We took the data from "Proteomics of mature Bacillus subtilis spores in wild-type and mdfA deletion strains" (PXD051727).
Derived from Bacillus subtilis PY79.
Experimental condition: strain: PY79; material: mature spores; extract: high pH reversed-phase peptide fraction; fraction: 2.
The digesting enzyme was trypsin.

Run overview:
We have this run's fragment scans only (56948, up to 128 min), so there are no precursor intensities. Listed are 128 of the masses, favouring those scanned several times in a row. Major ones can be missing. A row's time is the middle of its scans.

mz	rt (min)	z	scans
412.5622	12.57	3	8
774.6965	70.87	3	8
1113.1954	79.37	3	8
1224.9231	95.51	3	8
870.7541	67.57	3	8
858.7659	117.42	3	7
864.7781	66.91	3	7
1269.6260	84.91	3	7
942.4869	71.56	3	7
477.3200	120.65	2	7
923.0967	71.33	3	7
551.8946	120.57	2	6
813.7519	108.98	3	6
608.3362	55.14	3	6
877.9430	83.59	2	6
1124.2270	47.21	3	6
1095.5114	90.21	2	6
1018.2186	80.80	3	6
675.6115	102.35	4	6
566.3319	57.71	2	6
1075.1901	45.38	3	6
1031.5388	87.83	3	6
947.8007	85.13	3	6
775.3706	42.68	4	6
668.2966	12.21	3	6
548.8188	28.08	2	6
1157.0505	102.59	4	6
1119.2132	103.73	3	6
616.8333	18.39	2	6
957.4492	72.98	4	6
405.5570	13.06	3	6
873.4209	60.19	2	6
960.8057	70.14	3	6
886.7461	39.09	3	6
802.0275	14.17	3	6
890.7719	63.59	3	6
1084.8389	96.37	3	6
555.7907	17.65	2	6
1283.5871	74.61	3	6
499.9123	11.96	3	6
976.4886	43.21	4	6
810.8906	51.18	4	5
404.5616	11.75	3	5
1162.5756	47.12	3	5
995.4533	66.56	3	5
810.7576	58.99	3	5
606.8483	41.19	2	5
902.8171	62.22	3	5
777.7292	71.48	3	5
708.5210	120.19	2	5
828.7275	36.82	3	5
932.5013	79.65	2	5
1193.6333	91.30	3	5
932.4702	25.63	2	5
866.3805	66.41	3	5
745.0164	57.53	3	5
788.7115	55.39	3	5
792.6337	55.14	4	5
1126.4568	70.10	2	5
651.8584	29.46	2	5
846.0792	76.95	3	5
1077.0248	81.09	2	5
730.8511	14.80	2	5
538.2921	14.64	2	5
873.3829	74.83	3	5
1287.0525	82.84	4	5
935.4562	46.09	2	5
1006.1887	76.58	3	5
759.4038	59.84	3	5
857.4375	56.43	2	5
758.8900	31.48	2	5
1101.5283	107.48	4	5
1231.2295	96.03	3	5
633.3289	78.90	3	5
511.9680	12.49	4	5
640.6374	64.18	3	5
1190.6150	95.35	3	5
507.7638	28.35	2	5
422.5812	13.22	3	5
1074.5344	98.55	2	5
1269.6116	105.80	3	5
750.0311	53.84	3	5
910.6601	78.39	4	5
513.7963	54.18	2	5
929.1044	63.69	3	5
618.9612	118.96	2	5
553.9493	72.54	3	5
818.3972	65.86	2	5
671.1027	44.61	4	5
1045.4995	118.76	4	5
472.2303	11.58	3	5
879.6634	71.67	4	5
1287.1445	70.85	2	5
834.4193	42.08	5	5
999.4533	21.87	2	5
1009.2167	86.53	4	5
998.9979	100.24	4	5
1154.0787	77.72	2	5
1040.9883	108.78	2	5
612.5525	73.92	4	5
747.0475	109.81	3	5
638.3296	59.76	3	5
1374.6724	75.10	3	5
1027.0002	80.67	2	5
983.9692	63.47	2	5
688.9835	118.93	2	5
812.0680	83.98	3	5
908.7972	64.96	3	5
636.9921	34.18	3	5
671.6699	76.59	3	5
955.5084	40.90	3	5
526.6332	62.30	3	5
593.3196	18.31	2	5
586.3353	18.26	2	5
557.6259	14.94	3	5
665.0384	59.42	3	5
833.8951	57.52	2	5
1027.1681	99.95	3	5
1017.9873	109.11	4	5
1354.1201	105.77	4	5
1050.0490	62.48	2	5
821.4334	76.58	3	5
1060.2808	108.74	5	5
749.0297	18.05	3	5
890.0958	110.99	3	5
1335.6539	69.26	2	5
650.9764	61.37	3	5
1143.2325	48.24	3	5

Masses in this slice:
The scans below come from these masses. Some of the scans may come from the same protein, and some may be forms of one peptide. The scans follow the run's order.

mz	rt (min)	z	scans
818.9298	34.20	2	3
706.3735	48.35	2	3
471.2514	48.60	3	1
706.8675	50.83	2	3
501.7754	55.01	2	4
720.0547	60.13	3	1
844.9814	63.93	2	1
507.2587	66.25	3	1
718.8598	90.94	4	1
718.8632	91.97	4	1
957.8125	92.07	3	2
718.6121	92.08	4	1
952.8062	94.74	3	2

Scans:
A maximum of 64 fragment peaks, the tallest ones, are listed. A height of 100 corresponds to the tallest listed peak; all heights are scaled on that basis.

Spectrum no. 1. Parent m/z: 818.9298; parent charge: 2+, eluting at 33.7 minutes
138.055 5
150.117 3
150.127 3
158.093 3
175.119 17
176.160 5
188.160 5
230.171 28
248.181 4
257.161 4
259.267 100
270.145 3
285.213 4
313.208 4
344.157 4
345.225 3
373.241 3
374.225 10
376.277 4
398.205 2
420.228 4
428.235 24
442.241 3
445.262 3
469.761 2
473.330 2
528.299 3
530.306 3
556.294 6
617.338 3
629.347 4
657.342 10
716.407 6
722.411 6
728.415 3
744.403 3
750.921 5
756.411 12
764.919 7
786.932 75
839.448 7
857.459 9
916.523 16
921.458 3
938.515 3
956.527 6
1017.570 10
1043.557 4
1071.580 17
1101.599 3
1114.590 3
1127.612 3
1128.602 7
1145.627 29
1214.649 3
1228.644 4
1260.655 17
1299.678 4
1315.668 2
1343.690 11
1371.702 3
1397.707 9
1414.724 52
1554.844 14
Suggested sequence: [+229.1629]-M[+15.9949]DQTVTVSANAVR (confidence 99%)
From: D-alanyl-D-alanine carboxypeptidase DacB (dacB, P35150)
Peak identities:
175.12 → y1
345.23 → y3
530.31 → y5
617.34 → y6
716.41 → y7
916.52 → y9
1017.57 → y10
1145.63 → y11
1260.66 → y12
921.46 → b6
158.09 → y1-NH3
257.16 → y2-NH3
442.24 → y4-NH3
1127.61 → y11-H2O
1128.60 → y11-NH3
428.24 → b2-CH4SO
556.29 → b3-CH4SO
657.34 → b4-CH4SO
756.41 → b5-CH4SO
857.46 → b6-CH4SO
956.53 → b7-CH4SO
1043.56 → b8-CH4SO
1114.59 → b9-CH4SO
1228.64 → b10-CH4SO
1299.68 → b11-CH4SO
786.93 → p-CH4SO++
230.17 → intact tag

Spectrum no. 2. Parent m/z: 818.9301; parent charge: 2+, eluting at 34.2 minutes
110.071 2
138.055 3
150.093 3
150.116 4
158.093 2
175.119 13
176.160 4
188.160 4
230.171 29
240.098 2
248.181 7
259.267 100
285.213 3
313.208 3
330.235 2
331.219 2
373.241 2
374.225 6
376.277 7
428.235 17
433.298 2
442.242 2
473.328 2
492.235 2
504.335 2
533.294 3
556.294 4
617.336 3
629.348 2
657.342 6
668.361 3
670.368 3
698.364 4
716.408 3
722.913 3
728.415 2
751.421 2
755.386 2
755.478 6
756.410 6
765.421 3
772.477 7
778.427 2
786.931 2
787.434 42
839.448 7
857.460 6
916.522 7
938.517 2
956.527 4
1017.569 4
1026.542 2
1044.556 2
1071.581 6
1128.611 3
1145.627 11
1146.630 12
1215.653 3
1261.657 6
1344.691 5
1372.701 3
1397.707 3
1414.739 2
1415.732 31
The same precursor as scan 1. The peaks in common include that scan's y1, y6, y7, y9, y10 and y11.
Suggested sequence: [+229.1629]-M[+15.9949]DQTVTVSANAVR (confidence 90%)
From: D-alanyl-D-alanine carboxypeptidase DacB (dacB, P35150)
Peak identities:
175.12 → y1
617.34 → y6
716.41 → y7
916.52 → y9
1017.57 → y10
1145.63 → y11
492.24 → b2
158.09 → y1-NH3
442.24 → y4-NH3
1128.61 → y11-NH3
428.24 → b2-CH4SO
556.29 → b3-CH4SO
657.34 → b4-CH4SO
756.41 → b5-CH4SO
857.46 → b6-CH4SO
956.53 → b7-CH4SO
786.93 → p-CH4SO++
230.17 → intact tag
1146.63 → y11 M+1

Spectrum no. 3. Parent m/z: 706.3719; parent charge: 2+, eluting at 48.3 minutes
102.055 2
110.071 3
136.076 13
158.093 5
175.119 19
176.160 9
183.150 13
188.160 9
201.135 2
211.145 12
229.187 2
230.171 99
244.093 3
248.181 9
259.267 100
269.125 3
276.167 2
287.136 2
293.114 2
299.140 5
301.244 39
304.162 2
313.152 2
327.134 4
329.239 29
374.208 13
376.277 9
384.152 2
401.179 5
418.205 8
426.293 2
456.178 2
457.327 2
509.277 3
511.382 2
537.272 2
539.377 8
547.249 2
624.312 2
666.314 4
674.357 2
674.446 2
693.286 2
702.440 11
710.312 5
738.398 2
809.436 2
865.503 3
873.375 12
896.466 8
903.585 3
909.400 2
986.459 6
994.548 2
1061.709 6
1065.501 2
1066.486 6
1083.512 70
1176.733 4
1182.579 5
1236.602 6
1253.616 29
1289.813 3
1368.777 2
Suggested sequence: [+229.1629]-VPIYYENER (confidence 99%)
From: D-alanyl-D-alanine carboxypeptidase DacB (dacB, P35150)
Peak identities:
175.12 → y1
304.16 → y2
418.21 → y3
547.25 → y4
710.31 → y5
873.38 → y6
986.46 → y7
1083.51 → y8
329.24 → b1
426.29 → b2
539.38 → b3
702.44 → b4
865.50 → b5
994.55 → b6
158.09 → y1-NH3
287.14 → y2-NH3
401.18 → y3-NH3
693.29 → y5-NH3
1065.50 → y8-H2O
1066.49 → y8-NH3
301.24 → a1
511.38 → a3
674.45 → a4
374.21 → internal PIY
456.18 → internal YYE
537.27 → internal PIYY
666.31 → internal PIYYE
102.06 → E immonium
136.08 → Y immonium
230.17 → intact tag

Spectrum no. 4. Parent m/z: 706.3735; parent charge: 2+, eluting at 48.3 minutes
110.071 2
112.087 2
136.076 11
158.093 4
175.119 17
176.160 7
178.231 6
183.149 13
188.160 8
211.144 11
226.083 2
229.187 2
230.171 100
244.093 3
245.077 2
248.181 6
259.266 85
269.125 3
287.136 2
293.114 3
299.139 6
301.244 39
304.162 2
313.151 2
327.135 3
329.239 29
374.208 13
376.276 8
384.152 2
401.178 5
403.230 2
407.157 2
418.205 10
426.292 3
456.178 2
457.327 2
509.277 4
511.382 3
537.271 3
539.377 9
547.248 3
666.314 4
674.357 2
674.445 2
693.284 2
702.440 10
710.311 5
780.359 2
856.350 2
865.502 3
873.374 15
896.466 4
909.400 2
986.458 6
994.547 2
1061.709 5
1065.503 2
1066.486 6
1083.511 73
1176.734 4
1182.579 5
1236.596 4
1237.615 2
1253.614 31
The same precursor as scan 3 and at about the same time. Shared peaks include scan 3's y1, y2, y3, y4, y5, y6, y7 and y8.
Suggested sequence: [+229.1629]-VPIYYENER (confidence 99%)
From: D-alanyl-D-alanine carboxypeptidase DacB (dacB, P35150)
Peak identities:
175.12 → y1
304.16 → y2
418.21 → y3
547.25 → y4
710.31 → y5
873.37 → y6
986.46 → y7
1083.51 → y8
329.24 → b1
426.29 → b2
539.38 → b3
702.44 → b4
865.50 → b5
994.55 → b6
158.09 → y1-NH3
287.14 → y2-NH3
401.18 → y3-NH3
693.28 → y5-NH3
856.35 → y6-NH3
1065.50 → y8-H2O
1066.49 → y8-NH3
301.24 → a1
511.38 → a3
674.45 → a4
183.15 → internal PI-CO
211.14 → internal PI
226.08 → internal EN-H2O
244.09 → internal EN
293.11 → internal YE
299.14 → internal YY-CO
327.14 → internal YY
374.21 → internal PIY
407.16 → internal YEN
456.18 → internal YYE
537.27 → internal PIYY
666.31 → internal PIYYE
780.36 → internal PIYYEN
112.09 → R-NH3 immonium
136.08 → Y immonium
230.17 → intact tag

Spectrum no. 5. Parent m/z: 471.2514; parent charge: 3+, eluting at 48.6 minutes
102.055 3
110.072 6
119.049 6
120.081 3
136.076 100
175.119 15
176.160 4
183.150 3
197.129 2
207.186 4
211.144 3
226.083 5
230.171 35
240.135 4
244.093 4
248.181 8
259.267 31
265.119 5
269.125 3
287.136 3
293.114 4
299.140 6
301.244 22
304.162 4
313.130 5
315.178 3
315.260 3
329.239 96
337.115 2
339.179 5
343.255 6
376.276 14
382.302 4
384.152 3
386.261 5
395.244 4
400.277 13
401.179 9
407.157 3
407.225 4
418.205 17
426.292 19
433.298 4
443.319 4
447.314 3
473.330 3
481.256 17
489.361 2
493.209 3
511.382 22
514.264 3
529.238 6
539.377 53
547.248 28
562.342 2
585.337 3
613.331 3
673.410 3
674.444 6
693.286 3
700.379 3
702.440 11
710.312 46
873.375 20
Same neutral mass as scan 4, in a different charge state and at about the same time. Recurring here: that scan's b3, b4, y1, y2, y3, y4, y5 and y6.
Suggested sequence: [+229.1629]-VPIYYENER (confidence 99%)
From: D-alanyl-D-alanine carboxypeptidase DacB (dacB, P35150)
Peak identities:
175.12 → y1
304.16 → y2
418.21 → y3
547.25 → y4
710.31 → y5
873.38 → y6
329.24 → b1
426.29 → b2
539.38 → b3
702.44 → b4
287.14 → y2-NH3
401.18 → y3-NH3
529.24 → y4-H2O
265.12 → y4-H2O++
693.29 → y5-NH3
301.24 → a1
511.38 → a3
674.44 → a4
183.15 → internal PI-CO
211.14 → internal PI
226.08 → internal EN-H2O
244.09 → internal EN
293.11 → internal YE
407.16 → internal YEN
102.06 → E immonium
136.08 → Y immonium
230.17 → intact tag

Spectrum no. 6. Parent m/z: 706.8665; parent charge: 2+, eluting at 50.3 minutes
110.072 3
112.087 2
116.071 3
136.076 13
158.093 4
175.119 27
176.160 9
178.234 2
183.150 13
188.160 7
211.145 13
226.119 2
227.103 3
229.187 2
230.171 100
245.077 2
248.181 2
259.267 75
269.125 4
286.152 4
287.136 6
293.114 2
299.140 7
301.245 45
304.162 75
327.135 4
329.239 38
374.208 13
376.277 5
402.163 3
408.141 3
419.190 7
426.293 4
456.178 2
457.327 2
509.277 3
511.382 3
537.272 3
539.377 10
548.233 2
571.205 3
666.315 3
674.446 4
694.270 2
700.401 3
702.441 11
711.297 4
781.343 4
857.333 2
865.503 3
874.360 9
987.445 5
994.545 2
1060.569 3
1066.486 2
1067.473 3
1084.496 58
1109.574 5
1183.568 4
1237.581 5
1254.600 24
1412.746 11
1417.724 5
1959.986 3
Relative to scan 4, this peptide measures about 0.99 Da heavier. The peaks in common include scan 4's b1, b2, b3, b4, b5, b6, y1 and y2. Shifted by that mass: that scan's y3 to 419.19, y4 to 548.23, y5 to 711.30, y6 to 874.36, y7 to 987.45.
Suggested sequence: [+229.1629]-VPIYYEN[+0.9840]ER (confidence 99%)
From: D-alanyl-D-alanine carboxypeptidase DacB (dacB, P35150)
Peak identities:
175.12 → y1
304.16 → y2
419.19 → y3
548.23 → y4
711.30 → y5
874.36 → y6
987.45 → y7
1084.50 → y8
329.24 → b1
426.29 → b2
539.38 → b3
702.44 → b4
865.50 → b5
994.55 → b6
1109.57 → b7
158.09 → y1-NH3
286.15 → y2-H2O
287.14 → y2-NH3
402.16 → y3-NH3
694.27 → y5-NH3
857.33 → y6-NH3
1066.49 → y8-H2O
1067.47 → y8-NH3
301.25 → a1
511.38 → a3
674.45 → a4
183.15 → internal PI-CO
211.15 → internal PI
245.08 → internal EN[+0.9840]
293.11 → internal YE
299.14 → internal YY-CO
327.14 → internal YY
374.21 → internal PIY
408.14 → internal YEN[+0.9840]
456.18 → internal YYE
537.27 → internal PIYY
571.21 → internal YYEN[+0.9840]
666.32 → internal PIYYE
781.34 → internal PIYYEN[+0.9840]
112.09 → R-NH3 immonium
136.08 → Y immonium
230.17 → intact tag

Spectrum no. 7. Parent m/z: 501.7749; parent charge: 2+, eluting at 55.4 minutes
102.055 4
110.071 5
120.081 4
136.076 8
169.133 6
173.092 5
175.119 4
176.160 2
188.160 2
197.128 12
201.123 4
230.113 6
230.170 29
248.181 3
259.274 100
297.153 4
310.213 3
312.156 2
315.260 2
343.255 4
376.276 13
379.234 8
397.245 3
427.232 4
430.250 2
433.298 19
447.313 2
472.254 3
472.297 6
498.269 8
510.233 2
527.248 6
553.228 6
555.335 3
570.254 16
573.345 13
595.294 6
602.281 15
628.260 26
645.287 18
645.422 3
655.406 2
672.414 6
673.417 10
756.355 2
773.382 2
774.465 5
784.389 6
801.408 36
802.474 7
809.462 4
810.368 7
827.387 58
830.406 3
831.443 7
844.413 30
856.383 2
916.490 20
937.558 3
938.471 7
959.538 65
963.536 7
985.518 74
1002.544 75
Suggested sequence: none found

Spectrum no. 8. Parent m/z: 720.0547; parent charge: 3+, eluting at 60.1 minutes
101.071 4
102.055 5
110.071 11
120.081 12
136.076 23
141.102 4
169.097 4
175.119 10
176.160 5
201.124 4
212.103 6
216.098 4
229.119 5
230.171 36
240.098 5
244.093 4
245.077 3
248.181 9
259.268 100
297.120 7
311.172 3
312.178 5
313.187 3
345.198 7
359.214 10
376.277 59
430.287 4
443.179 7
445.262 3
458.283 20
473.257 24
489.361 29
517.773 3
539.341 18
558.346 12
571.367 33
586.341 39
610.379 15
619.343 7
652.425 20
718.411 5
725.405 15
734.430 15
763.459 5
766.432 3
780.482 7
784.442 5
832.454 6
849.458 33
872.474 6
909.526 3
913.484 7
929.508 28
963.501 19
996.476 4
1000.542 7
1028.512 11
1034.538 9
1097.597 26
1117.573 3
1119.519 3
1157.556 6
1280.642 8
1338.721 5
Suggested sequence: [+229.1629]-EVIYDNATNEQYLK[+229.1629] (confidence 99%)
From: Probable ABC transporter extracellular-binding protein YckB (yckB, P42400)
Peak identities:
376.28 → y1
489.36 → y2
652.43 → y3
780.48 → y4
909.53 → y5
359.21 → b1
458.28 → b2
571.37 → b3
734.43 → b4
849.46 → b5
963.50 → b6
1034.54 → b7
763.46 → y4-NH3
1117.57 → b8-H2O
430.29 → a2
101.07 → Q immonium
102.06 → E immonium
136.08 → Y immonium
230.17 → intact tag
Apparently also in the isolation window: [+229.1629]-DQLPTEDEQFDAYK[+229.1629] (3+, m/z 719.70): b2 473.26, y2 539.34, b3 586.34, y3 610.38, y4 725.41, b5 784.44, y5 872.47, b6 913.48, b7 1028.51, b8 1157.56

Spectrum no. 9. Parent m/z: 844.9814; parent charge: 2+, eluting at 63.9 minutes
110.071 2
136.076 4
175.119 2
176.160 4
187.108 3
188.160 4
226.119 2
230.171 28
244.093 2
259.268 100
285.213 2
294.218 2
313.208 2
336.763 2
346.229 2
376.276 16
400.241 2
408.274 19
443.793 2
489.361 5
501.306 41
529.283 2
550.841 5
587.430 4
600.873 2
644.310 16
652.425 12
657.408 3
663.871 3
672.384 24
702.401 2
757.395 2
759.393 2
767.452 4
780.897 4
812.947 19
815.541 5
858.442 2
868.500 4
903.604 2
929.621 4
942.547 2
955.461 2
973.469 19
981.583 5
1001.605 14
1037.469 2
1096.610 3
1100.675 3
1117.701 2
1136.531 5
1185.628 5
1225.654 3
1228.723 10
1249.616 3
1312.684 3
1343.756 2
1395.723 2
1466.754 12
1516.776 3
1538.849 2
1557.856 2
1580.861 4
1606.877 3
Suggested sequence: [+229.1629]-K[+229.1629]IDADVQDVDL (confidence 99%)
From: Probable ABC transporter extracellular-binding protein YckB (yckB, P42400)
Peak identities:
587.43 → b1
815.54 → b3
1001.61 → b5
501.31 → b5++
1100.68 → b6
550.84 → b6++
1228.72 → b7
1343.76 → b8
672.38 → b8++
1557.86 → b10
663.87 → b8-NH3++
230.17 → intact tag
Apparently also in the isolation window: [+229.1629]-M[+15.9949]SEDLTDYLK[+229.1629] (2+, m/z 844.94): y1 376.28, y2 489.36, y3 652.43, y4 767.45, y5 868.50, y6 981.58, b7 1037.47, y7 1096.61, y8 1225.65, y9 1312.68

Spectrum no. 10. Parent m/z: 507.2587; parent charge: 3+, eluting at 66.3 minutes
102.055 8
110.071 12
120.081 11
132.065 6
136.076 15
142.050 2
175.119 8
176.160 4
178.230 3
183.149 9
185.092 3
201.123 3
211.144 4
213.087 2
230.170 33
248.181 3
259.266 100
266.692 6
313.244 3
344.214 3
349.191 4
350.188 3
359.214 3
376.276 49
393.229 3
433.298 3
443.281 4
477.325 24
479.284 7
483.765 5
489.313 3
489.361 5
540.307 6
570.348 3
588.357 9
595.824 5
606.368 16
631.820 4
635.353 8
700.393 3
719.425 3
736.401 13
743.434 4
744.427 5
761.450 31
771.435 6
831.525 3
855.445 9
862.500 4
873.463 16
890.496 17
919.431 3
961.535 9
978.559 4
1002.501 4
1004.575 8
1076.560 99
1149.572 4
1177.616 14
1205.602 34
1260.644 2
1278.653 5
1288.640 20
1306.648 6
Suggested sequence: none found

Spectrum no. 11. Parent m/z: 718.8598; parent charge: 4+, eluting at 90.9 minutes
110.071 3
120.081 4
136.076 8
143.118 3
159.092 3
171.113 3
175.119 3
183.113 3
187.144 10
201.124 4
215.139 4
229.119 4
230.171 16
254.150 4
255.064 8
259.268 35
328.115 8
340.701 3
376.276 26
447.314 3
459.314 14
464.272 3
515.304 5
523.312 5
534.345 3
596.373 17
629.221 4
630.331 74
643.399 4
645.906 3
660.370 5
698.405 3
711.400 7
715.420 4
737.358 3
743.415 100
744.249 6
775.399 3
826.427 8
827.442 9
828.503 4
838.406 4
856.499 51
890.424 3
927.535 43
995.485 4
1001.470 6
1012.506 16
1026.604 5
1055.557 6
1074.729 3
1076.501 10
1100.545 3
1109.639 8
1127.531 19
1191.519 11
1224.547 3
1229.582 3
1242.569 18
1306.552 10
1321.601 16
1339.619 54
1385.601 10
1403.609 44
Suggested sequence: [+229.1629]-DGIDLIAVTINDPN[+0.9840]DWDDHM[+15.9949]K[+229.1629] (confidence 90%)
From: D-alanyl-D-alanine carboxypeptidase DacB (dacB, P35150)
Peak identities:
376.28 → y1
523.31 → y2
660.37 → y3
775.40 → y4
890.42 → y5
1076.50 → y6
1306.55 → y8
1403.61 → y9
515.30 → b3
630.33 → b4
743.42 → b5
856.50 → b6
927.54 → b7
1026.60 → b8
459.31 → y2-CH4SO
596.37 → y3-CH4SO
711.40 → y4-CH4SO
826.43 → y5-CH4SO
1012.51 → y6-CH4SO
1127.53 → y7-CH4SO
1339.62 → y9-CH4SO
1385.60 → y9-H2O
1109.64 → b9-H2O
715.42 → a5
828.50 → a6
143.12 → internal GI-CO
171.11 → internal GI
183.11 → internal VT-H2O
187.14 → internal TI-CO
201.12 → internal VT
215.14 → internal TI
229.12 → internal ID
328.12 → internal DPN[+0.9840]
629.22 → internal PN[+0.9840]DWD
744.25 → internal PN[+0.9840]DWDD
110.07 → H immonium
159.09 → W immonium
230.17 → intact tag

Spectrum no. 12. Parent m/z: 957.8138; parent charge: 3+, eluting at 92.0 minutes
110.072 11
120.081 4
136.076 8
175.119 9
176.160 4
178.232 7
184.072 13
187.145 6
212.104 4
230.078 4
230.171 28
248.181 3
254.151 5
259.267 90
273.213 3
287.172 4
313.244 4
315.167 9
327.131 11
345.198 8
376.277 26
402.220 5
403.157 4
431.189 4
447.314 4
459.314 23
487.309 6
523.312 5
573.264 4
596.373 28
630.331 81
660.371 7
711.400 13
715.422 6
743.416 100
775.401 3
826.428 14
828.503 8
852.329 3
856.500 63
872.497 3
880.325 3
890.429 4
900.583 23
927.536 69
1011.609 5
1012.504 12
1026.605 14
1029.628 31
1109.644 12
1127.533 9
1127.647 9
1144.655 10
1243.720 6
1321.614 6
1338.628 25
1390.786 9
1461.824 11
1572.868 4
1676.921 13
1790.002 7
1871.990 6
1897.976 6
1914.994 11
Against scan 11, the neutral mass is about 0.99 Da lighter. The peaks in common include that scan's b6, b7, b8, y1, y2, y3, y4 and y5.
Suggested sequence: [+229.1629]-DGIDLIAVTINDPNDWDDHM[+15.9949]K[+229.1629] (confidence 99%)
From: D-alanyl-D-alanine carboxypeptidase DacB (dacB, P35150)
Peak identities:
376.28 → y1
523.31 → y2
660.37 → y3
775.40 → y4
890.43 → y5
345.20 → b1
402.22 → b2
630.33 → b4
743.42 → b5
856.50 → b6
927.54 → b7
1026.61 → b8
1127.65 → b9
459.31 → y2-CH4SO
596.37 → y3-CH4SO
711.40 → y4-CH4SO
826.43 → y5-CH4SO
1012.50 → y6-CH4SO
1127.53 → y7-CH4SO
1338.63 → y9-CH4SO
1109.64 → b9-H2O
487.31 → a3
715.42 → a5
828.50 → a6
212.10 → internal PN
230.08 → internal ND
327.13 → internal NDP
110.07 → H immonium
230.17 → intact tag

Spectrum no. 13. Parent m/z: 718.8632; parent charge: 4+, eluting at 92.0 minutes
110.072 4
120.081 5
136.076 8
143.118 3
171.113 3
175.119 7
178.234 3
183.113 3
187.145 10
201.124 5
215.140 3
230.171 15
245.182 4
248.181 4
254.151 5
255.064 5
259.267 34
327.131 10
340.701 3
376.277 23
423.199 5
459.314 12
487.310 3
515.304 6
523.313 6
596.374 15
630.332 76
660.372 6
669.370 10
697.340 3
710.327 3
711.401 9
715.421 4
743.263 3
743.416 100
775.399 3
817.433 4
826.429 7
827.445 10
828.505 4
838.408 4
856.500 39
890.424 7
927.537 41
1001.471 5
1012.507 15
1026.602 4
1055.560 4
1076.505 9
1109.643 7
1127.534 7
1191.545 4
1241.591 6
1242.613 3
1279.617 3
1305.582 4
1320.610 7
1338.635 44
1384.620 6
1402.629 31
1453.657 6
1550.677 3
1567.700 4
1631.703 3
Suggested sequence: [+229.1629]-DGIDLIAVTINDPNDWDDHM[+15.9949]K[+229.1629] as its M+1 isotope (confidence 99%)
From: D-alanyl-D-alanine carboxypeptidase DacB (dacB, P35150)
Peak identities:
376.28 → y1
523.31 → y2
660.37 → y3
775.40 → y4
890.42 → y5
1076.51 → y6
1305.58 → y8
1402.63 → y9
1631.70 → y11
515.30 → b3
630.33 → b4
743.42 → b5
856.50 → b6
927.54 → b7
1026.60 → b8
459.31 → y2-CH4SO
596.37 → y3-CH4SO
711.40 → y4-CH4SO
826.43 → y5-CH4SO
1012.51 → y6-CH4SO
1127.53 → y7-CH4SO
1338.64 → y9-CH4SO
1384.62 → y9-H2O
1453.66 → y10-CH4SO
1567.70 → y11-CH4SO
1109.64 → b9-H2O
487.31 → a3
715.42 → a5
828.51 → a6
143.12 → internal GI-CO
171.11 → internal GI
183.11 → internal VT-H2O
187.15 → internal TI-CO
201.12 → internal VT
215.14 → internal TI
327.13 → internal NDP
743.26 → internal PNDWDD
110.07 → H immonium
230.17 → intact tag

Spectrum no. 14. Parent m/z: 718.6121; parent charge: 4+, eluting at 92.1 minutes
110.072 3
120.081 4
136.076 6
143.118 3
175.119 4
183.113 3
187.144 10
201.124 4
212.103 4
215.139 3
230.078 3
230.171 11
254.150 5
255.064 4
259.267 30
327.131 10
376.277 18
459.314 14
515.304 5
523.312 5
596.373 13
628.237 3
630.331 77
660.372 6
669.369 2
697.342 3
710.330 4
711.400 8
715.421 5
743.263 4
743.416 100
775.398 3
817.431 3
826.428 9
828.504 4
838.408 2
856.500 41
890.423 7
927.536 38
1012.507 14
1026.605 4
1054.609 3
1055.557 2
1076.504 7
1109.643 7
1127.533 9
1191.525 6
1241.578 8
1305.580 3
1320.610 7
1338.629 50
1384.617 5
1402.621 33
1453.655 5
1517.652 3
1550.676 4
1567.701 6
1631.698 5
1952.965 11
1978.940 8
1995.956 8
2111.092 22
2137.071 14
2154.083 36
The same neutral mass as scan 12, in a different charge state and at about the same time. Shared peaks include that scan's b6, b7, b8, y1, y2, y3, y4 and y5.
Suggested sequence: [+229.1629]-DGIDLIAVTINDPNDWDDHM[+15.9949]K[+229.1629] (confidence 99%)
From: D-alanyl-D-alanine carboxypeptidase DacB (dacB, P35150)
Peak identities:
376.28 → y1
523.31 → y2
660.37 → y3
775.40 → y4
890.42 → y5
1076.50 → y6
1191.53 → y7
1305.58 → y8
1402.62 → y9
1517.65 → y10
1631.70 → y11
515.30 → b3
630.33 → b4
743.42 → b5
856.50 → b6
927.54 → b7
1026.61 → b8
459.31 → y2-CH4SO
596.37 → y3-CH4SO
711.40 → y4-CH4SO
826.43 → y5-CH4SO
1012.51 → y6-CH4SO
1127.53 → y7-CH4SO
1241.58 → y8-CH4SO
1338.63 → y9-CH4SO
1384.62 → y9-H2O
1453.66 → y10-CH4SO
1567.70 → y11-CH4SO
1109.64 → b9-H2O
715.42 → a5
828.50 → a6
183.11 → internal VT-H2O
187.14 → internal TI-CO
201.12 → internal VT
212.10 → internal PN
215.14 → internal TI
230.08 → internal ND
327.13 → internal NDP
628.24 → internal PNDWD
743.26 → internal PNDWDD
110.07 → H immonium
230.17 → intact tag

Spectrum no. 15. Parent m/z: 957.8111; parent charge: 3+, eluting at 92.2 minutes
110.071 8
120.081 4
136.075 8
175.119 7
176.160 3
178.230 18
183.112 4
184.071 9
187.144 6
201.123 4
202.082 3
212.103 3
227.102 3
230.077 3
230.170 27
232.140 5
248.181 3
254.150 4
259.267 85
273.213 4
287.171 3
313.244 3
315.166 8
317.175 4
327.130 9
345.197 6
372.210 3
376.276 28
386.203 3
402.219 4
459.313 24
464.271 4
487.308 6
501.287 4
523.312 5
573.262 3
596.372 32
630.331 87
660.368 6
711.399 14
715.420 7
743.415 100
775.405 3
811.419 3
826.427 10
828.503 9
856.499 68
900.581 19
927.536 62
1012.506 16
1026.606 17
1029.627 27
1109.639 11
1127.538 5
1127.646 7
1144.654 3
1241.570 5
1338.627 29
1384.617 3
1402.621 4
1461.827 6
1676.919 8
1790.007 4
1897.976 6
The same neutral mass as scan 14, in a different charge state and at about the same time. Shared peaks include scan 14's b6, b7, b8, y1, y2, y3, y4 and y9.
Suggested sequence: [+229.1629]-DGIDLIAVTINDPNDWDDHM[+15.9949]K[+229.1629] (confidence 99%)
From: D-alanyl-D-alanine carboxypeptidase DacB (dacB, P35150)
Peak identities:
376.28 → y1
523.31 → y2
660.37 → y3
775.41 → y4
1402.62 → y9
345.20 → b1
402.22 → b2
630.33 → b4
743.42 → b5
856.50 → b6
927.54 → b7
1026.61 → b8
1127.65 → b9
459.31 → y2-CH4SO
596.37 → y3-CH4SO
711.40 → y4-CH4SO
826.43 → y5-CH4SO
1012.51 → y6-CH4SO
1127.54 → y7-CH4SO
1241.57 → y8-CH4SO
1338.63 → y9-CH4SO
1384.62 → y9-H2O
1109.64 → b9-H2O
487.31 → a3
715.42 → a5
828.50 → a6
183.11 → internal VT-H2O
201.12 → internal VT
202.08 → internal ND-CO
212.10 → internal PN
230.08 → internal ND
327.13 → internal NDP
110.07 → H immonium
230.17 → intact tag

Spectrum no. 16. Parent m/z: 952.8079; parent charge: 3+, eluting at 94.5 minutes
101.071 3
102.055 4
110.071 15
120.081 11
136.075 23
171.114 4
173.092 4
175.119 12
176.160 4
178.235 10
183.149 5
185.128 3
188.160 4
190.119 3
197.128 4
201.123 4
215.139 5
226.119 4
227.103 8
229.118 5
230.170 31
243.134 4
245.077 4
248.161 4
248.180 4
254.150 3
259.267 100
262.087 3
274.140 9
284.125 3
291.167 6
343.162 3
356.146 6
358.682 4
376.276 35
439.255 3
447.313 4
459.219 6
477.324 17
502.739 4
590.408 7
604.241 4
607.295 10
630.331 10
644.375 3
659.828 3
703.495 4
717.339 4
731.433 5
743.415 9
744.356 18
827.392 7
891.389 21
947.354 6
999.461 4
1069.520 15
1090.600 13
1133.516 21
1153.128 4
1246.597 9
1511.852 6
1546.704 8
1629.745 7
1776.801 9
Suggested sequence: [+229.1629]-DGIDLIAVTIN[+0.9840]DPNDWDDHMK[+229.1629] (confidence 25%); or [+229.1629]-DGIDLIAVTINDPN[+0.9840]DWDDHMK[+229.1629] (confidence 15%); or another sequence or form (confidence 60%)
From: D-alanyl-D-alanine carboxypeptidase DacB (dacB, P35150), if the peptide is right
Peak identities under the best match:
376.28 → y1
644.38 → y3
630.33 → b4
743.42 → b5
110.07 → H immonium
230.17 → intact tag

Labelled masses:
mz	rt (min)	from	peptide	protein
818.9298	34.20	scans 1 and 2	[+229.1629]-M[+15.9949]DQTVTVSANAVR	dacB
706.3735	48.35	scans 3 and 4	[+229.1629]-VPIYYENER	dacB
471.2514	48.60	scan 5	[+229.1629]-VPIYYENER	dacB
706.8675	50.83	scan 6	[+229.1629]-VPIYYEN[+0.9840]ER	dacB
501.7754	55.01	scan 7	not assigned	-
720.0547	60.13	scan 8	[+229.1629]-EVIYDNATNEQYLK[+229.1629]	yckB
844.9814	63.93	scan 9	[+229.1629]-K[+229.1629]IDADVQDVDL	yckB
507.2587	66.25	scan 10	not assigned	-
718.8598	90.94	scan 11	[+229.1629]-DGIDLIAVTINDPN[+0.9840]DWDDHM[+15.9949]K[+229.1629]	dacB
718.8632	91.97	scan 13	[+229.1629]-DGIDLIAVTINDPNDWDDHM[+15.9949]K[+229.1629] as its M+1 isotope	dacB
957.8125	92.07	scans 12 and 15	[+229.1629]-DGIDLIAVTINDPNDWDDHM[+15.9949]K[+229.1629]	dacB
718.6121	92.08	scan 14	[+229.1629]-DGIDLIAVTINDPNDWDDHM[+15.9949]K[+229.1629]	dacB
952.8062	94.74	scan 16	[+229.1629]-DGIDLIAVTIN[+0.9840]DPNDWDDHMK[+229.1629] (only a guess)	dacB, if the peptide is right

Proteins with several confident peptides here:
- Scans 1, 2, 3, 4, 5, 6, 11, 12, 13, 14 and 15: 3 peptides of D-alanyl-D-alanine carboxypeptidase DacB (dacB, P35150). These scans cover residues 76-88, 238-258 and 347-355 of its 382 residues. Scan 16 may belong here too.
- Scans 8 and 9: 2 peptides of Probable ABC transporter extracellular-binding protein YckB (yckB, P42400). These scans cover residues 178-191 and 277-287 of its 287 residues.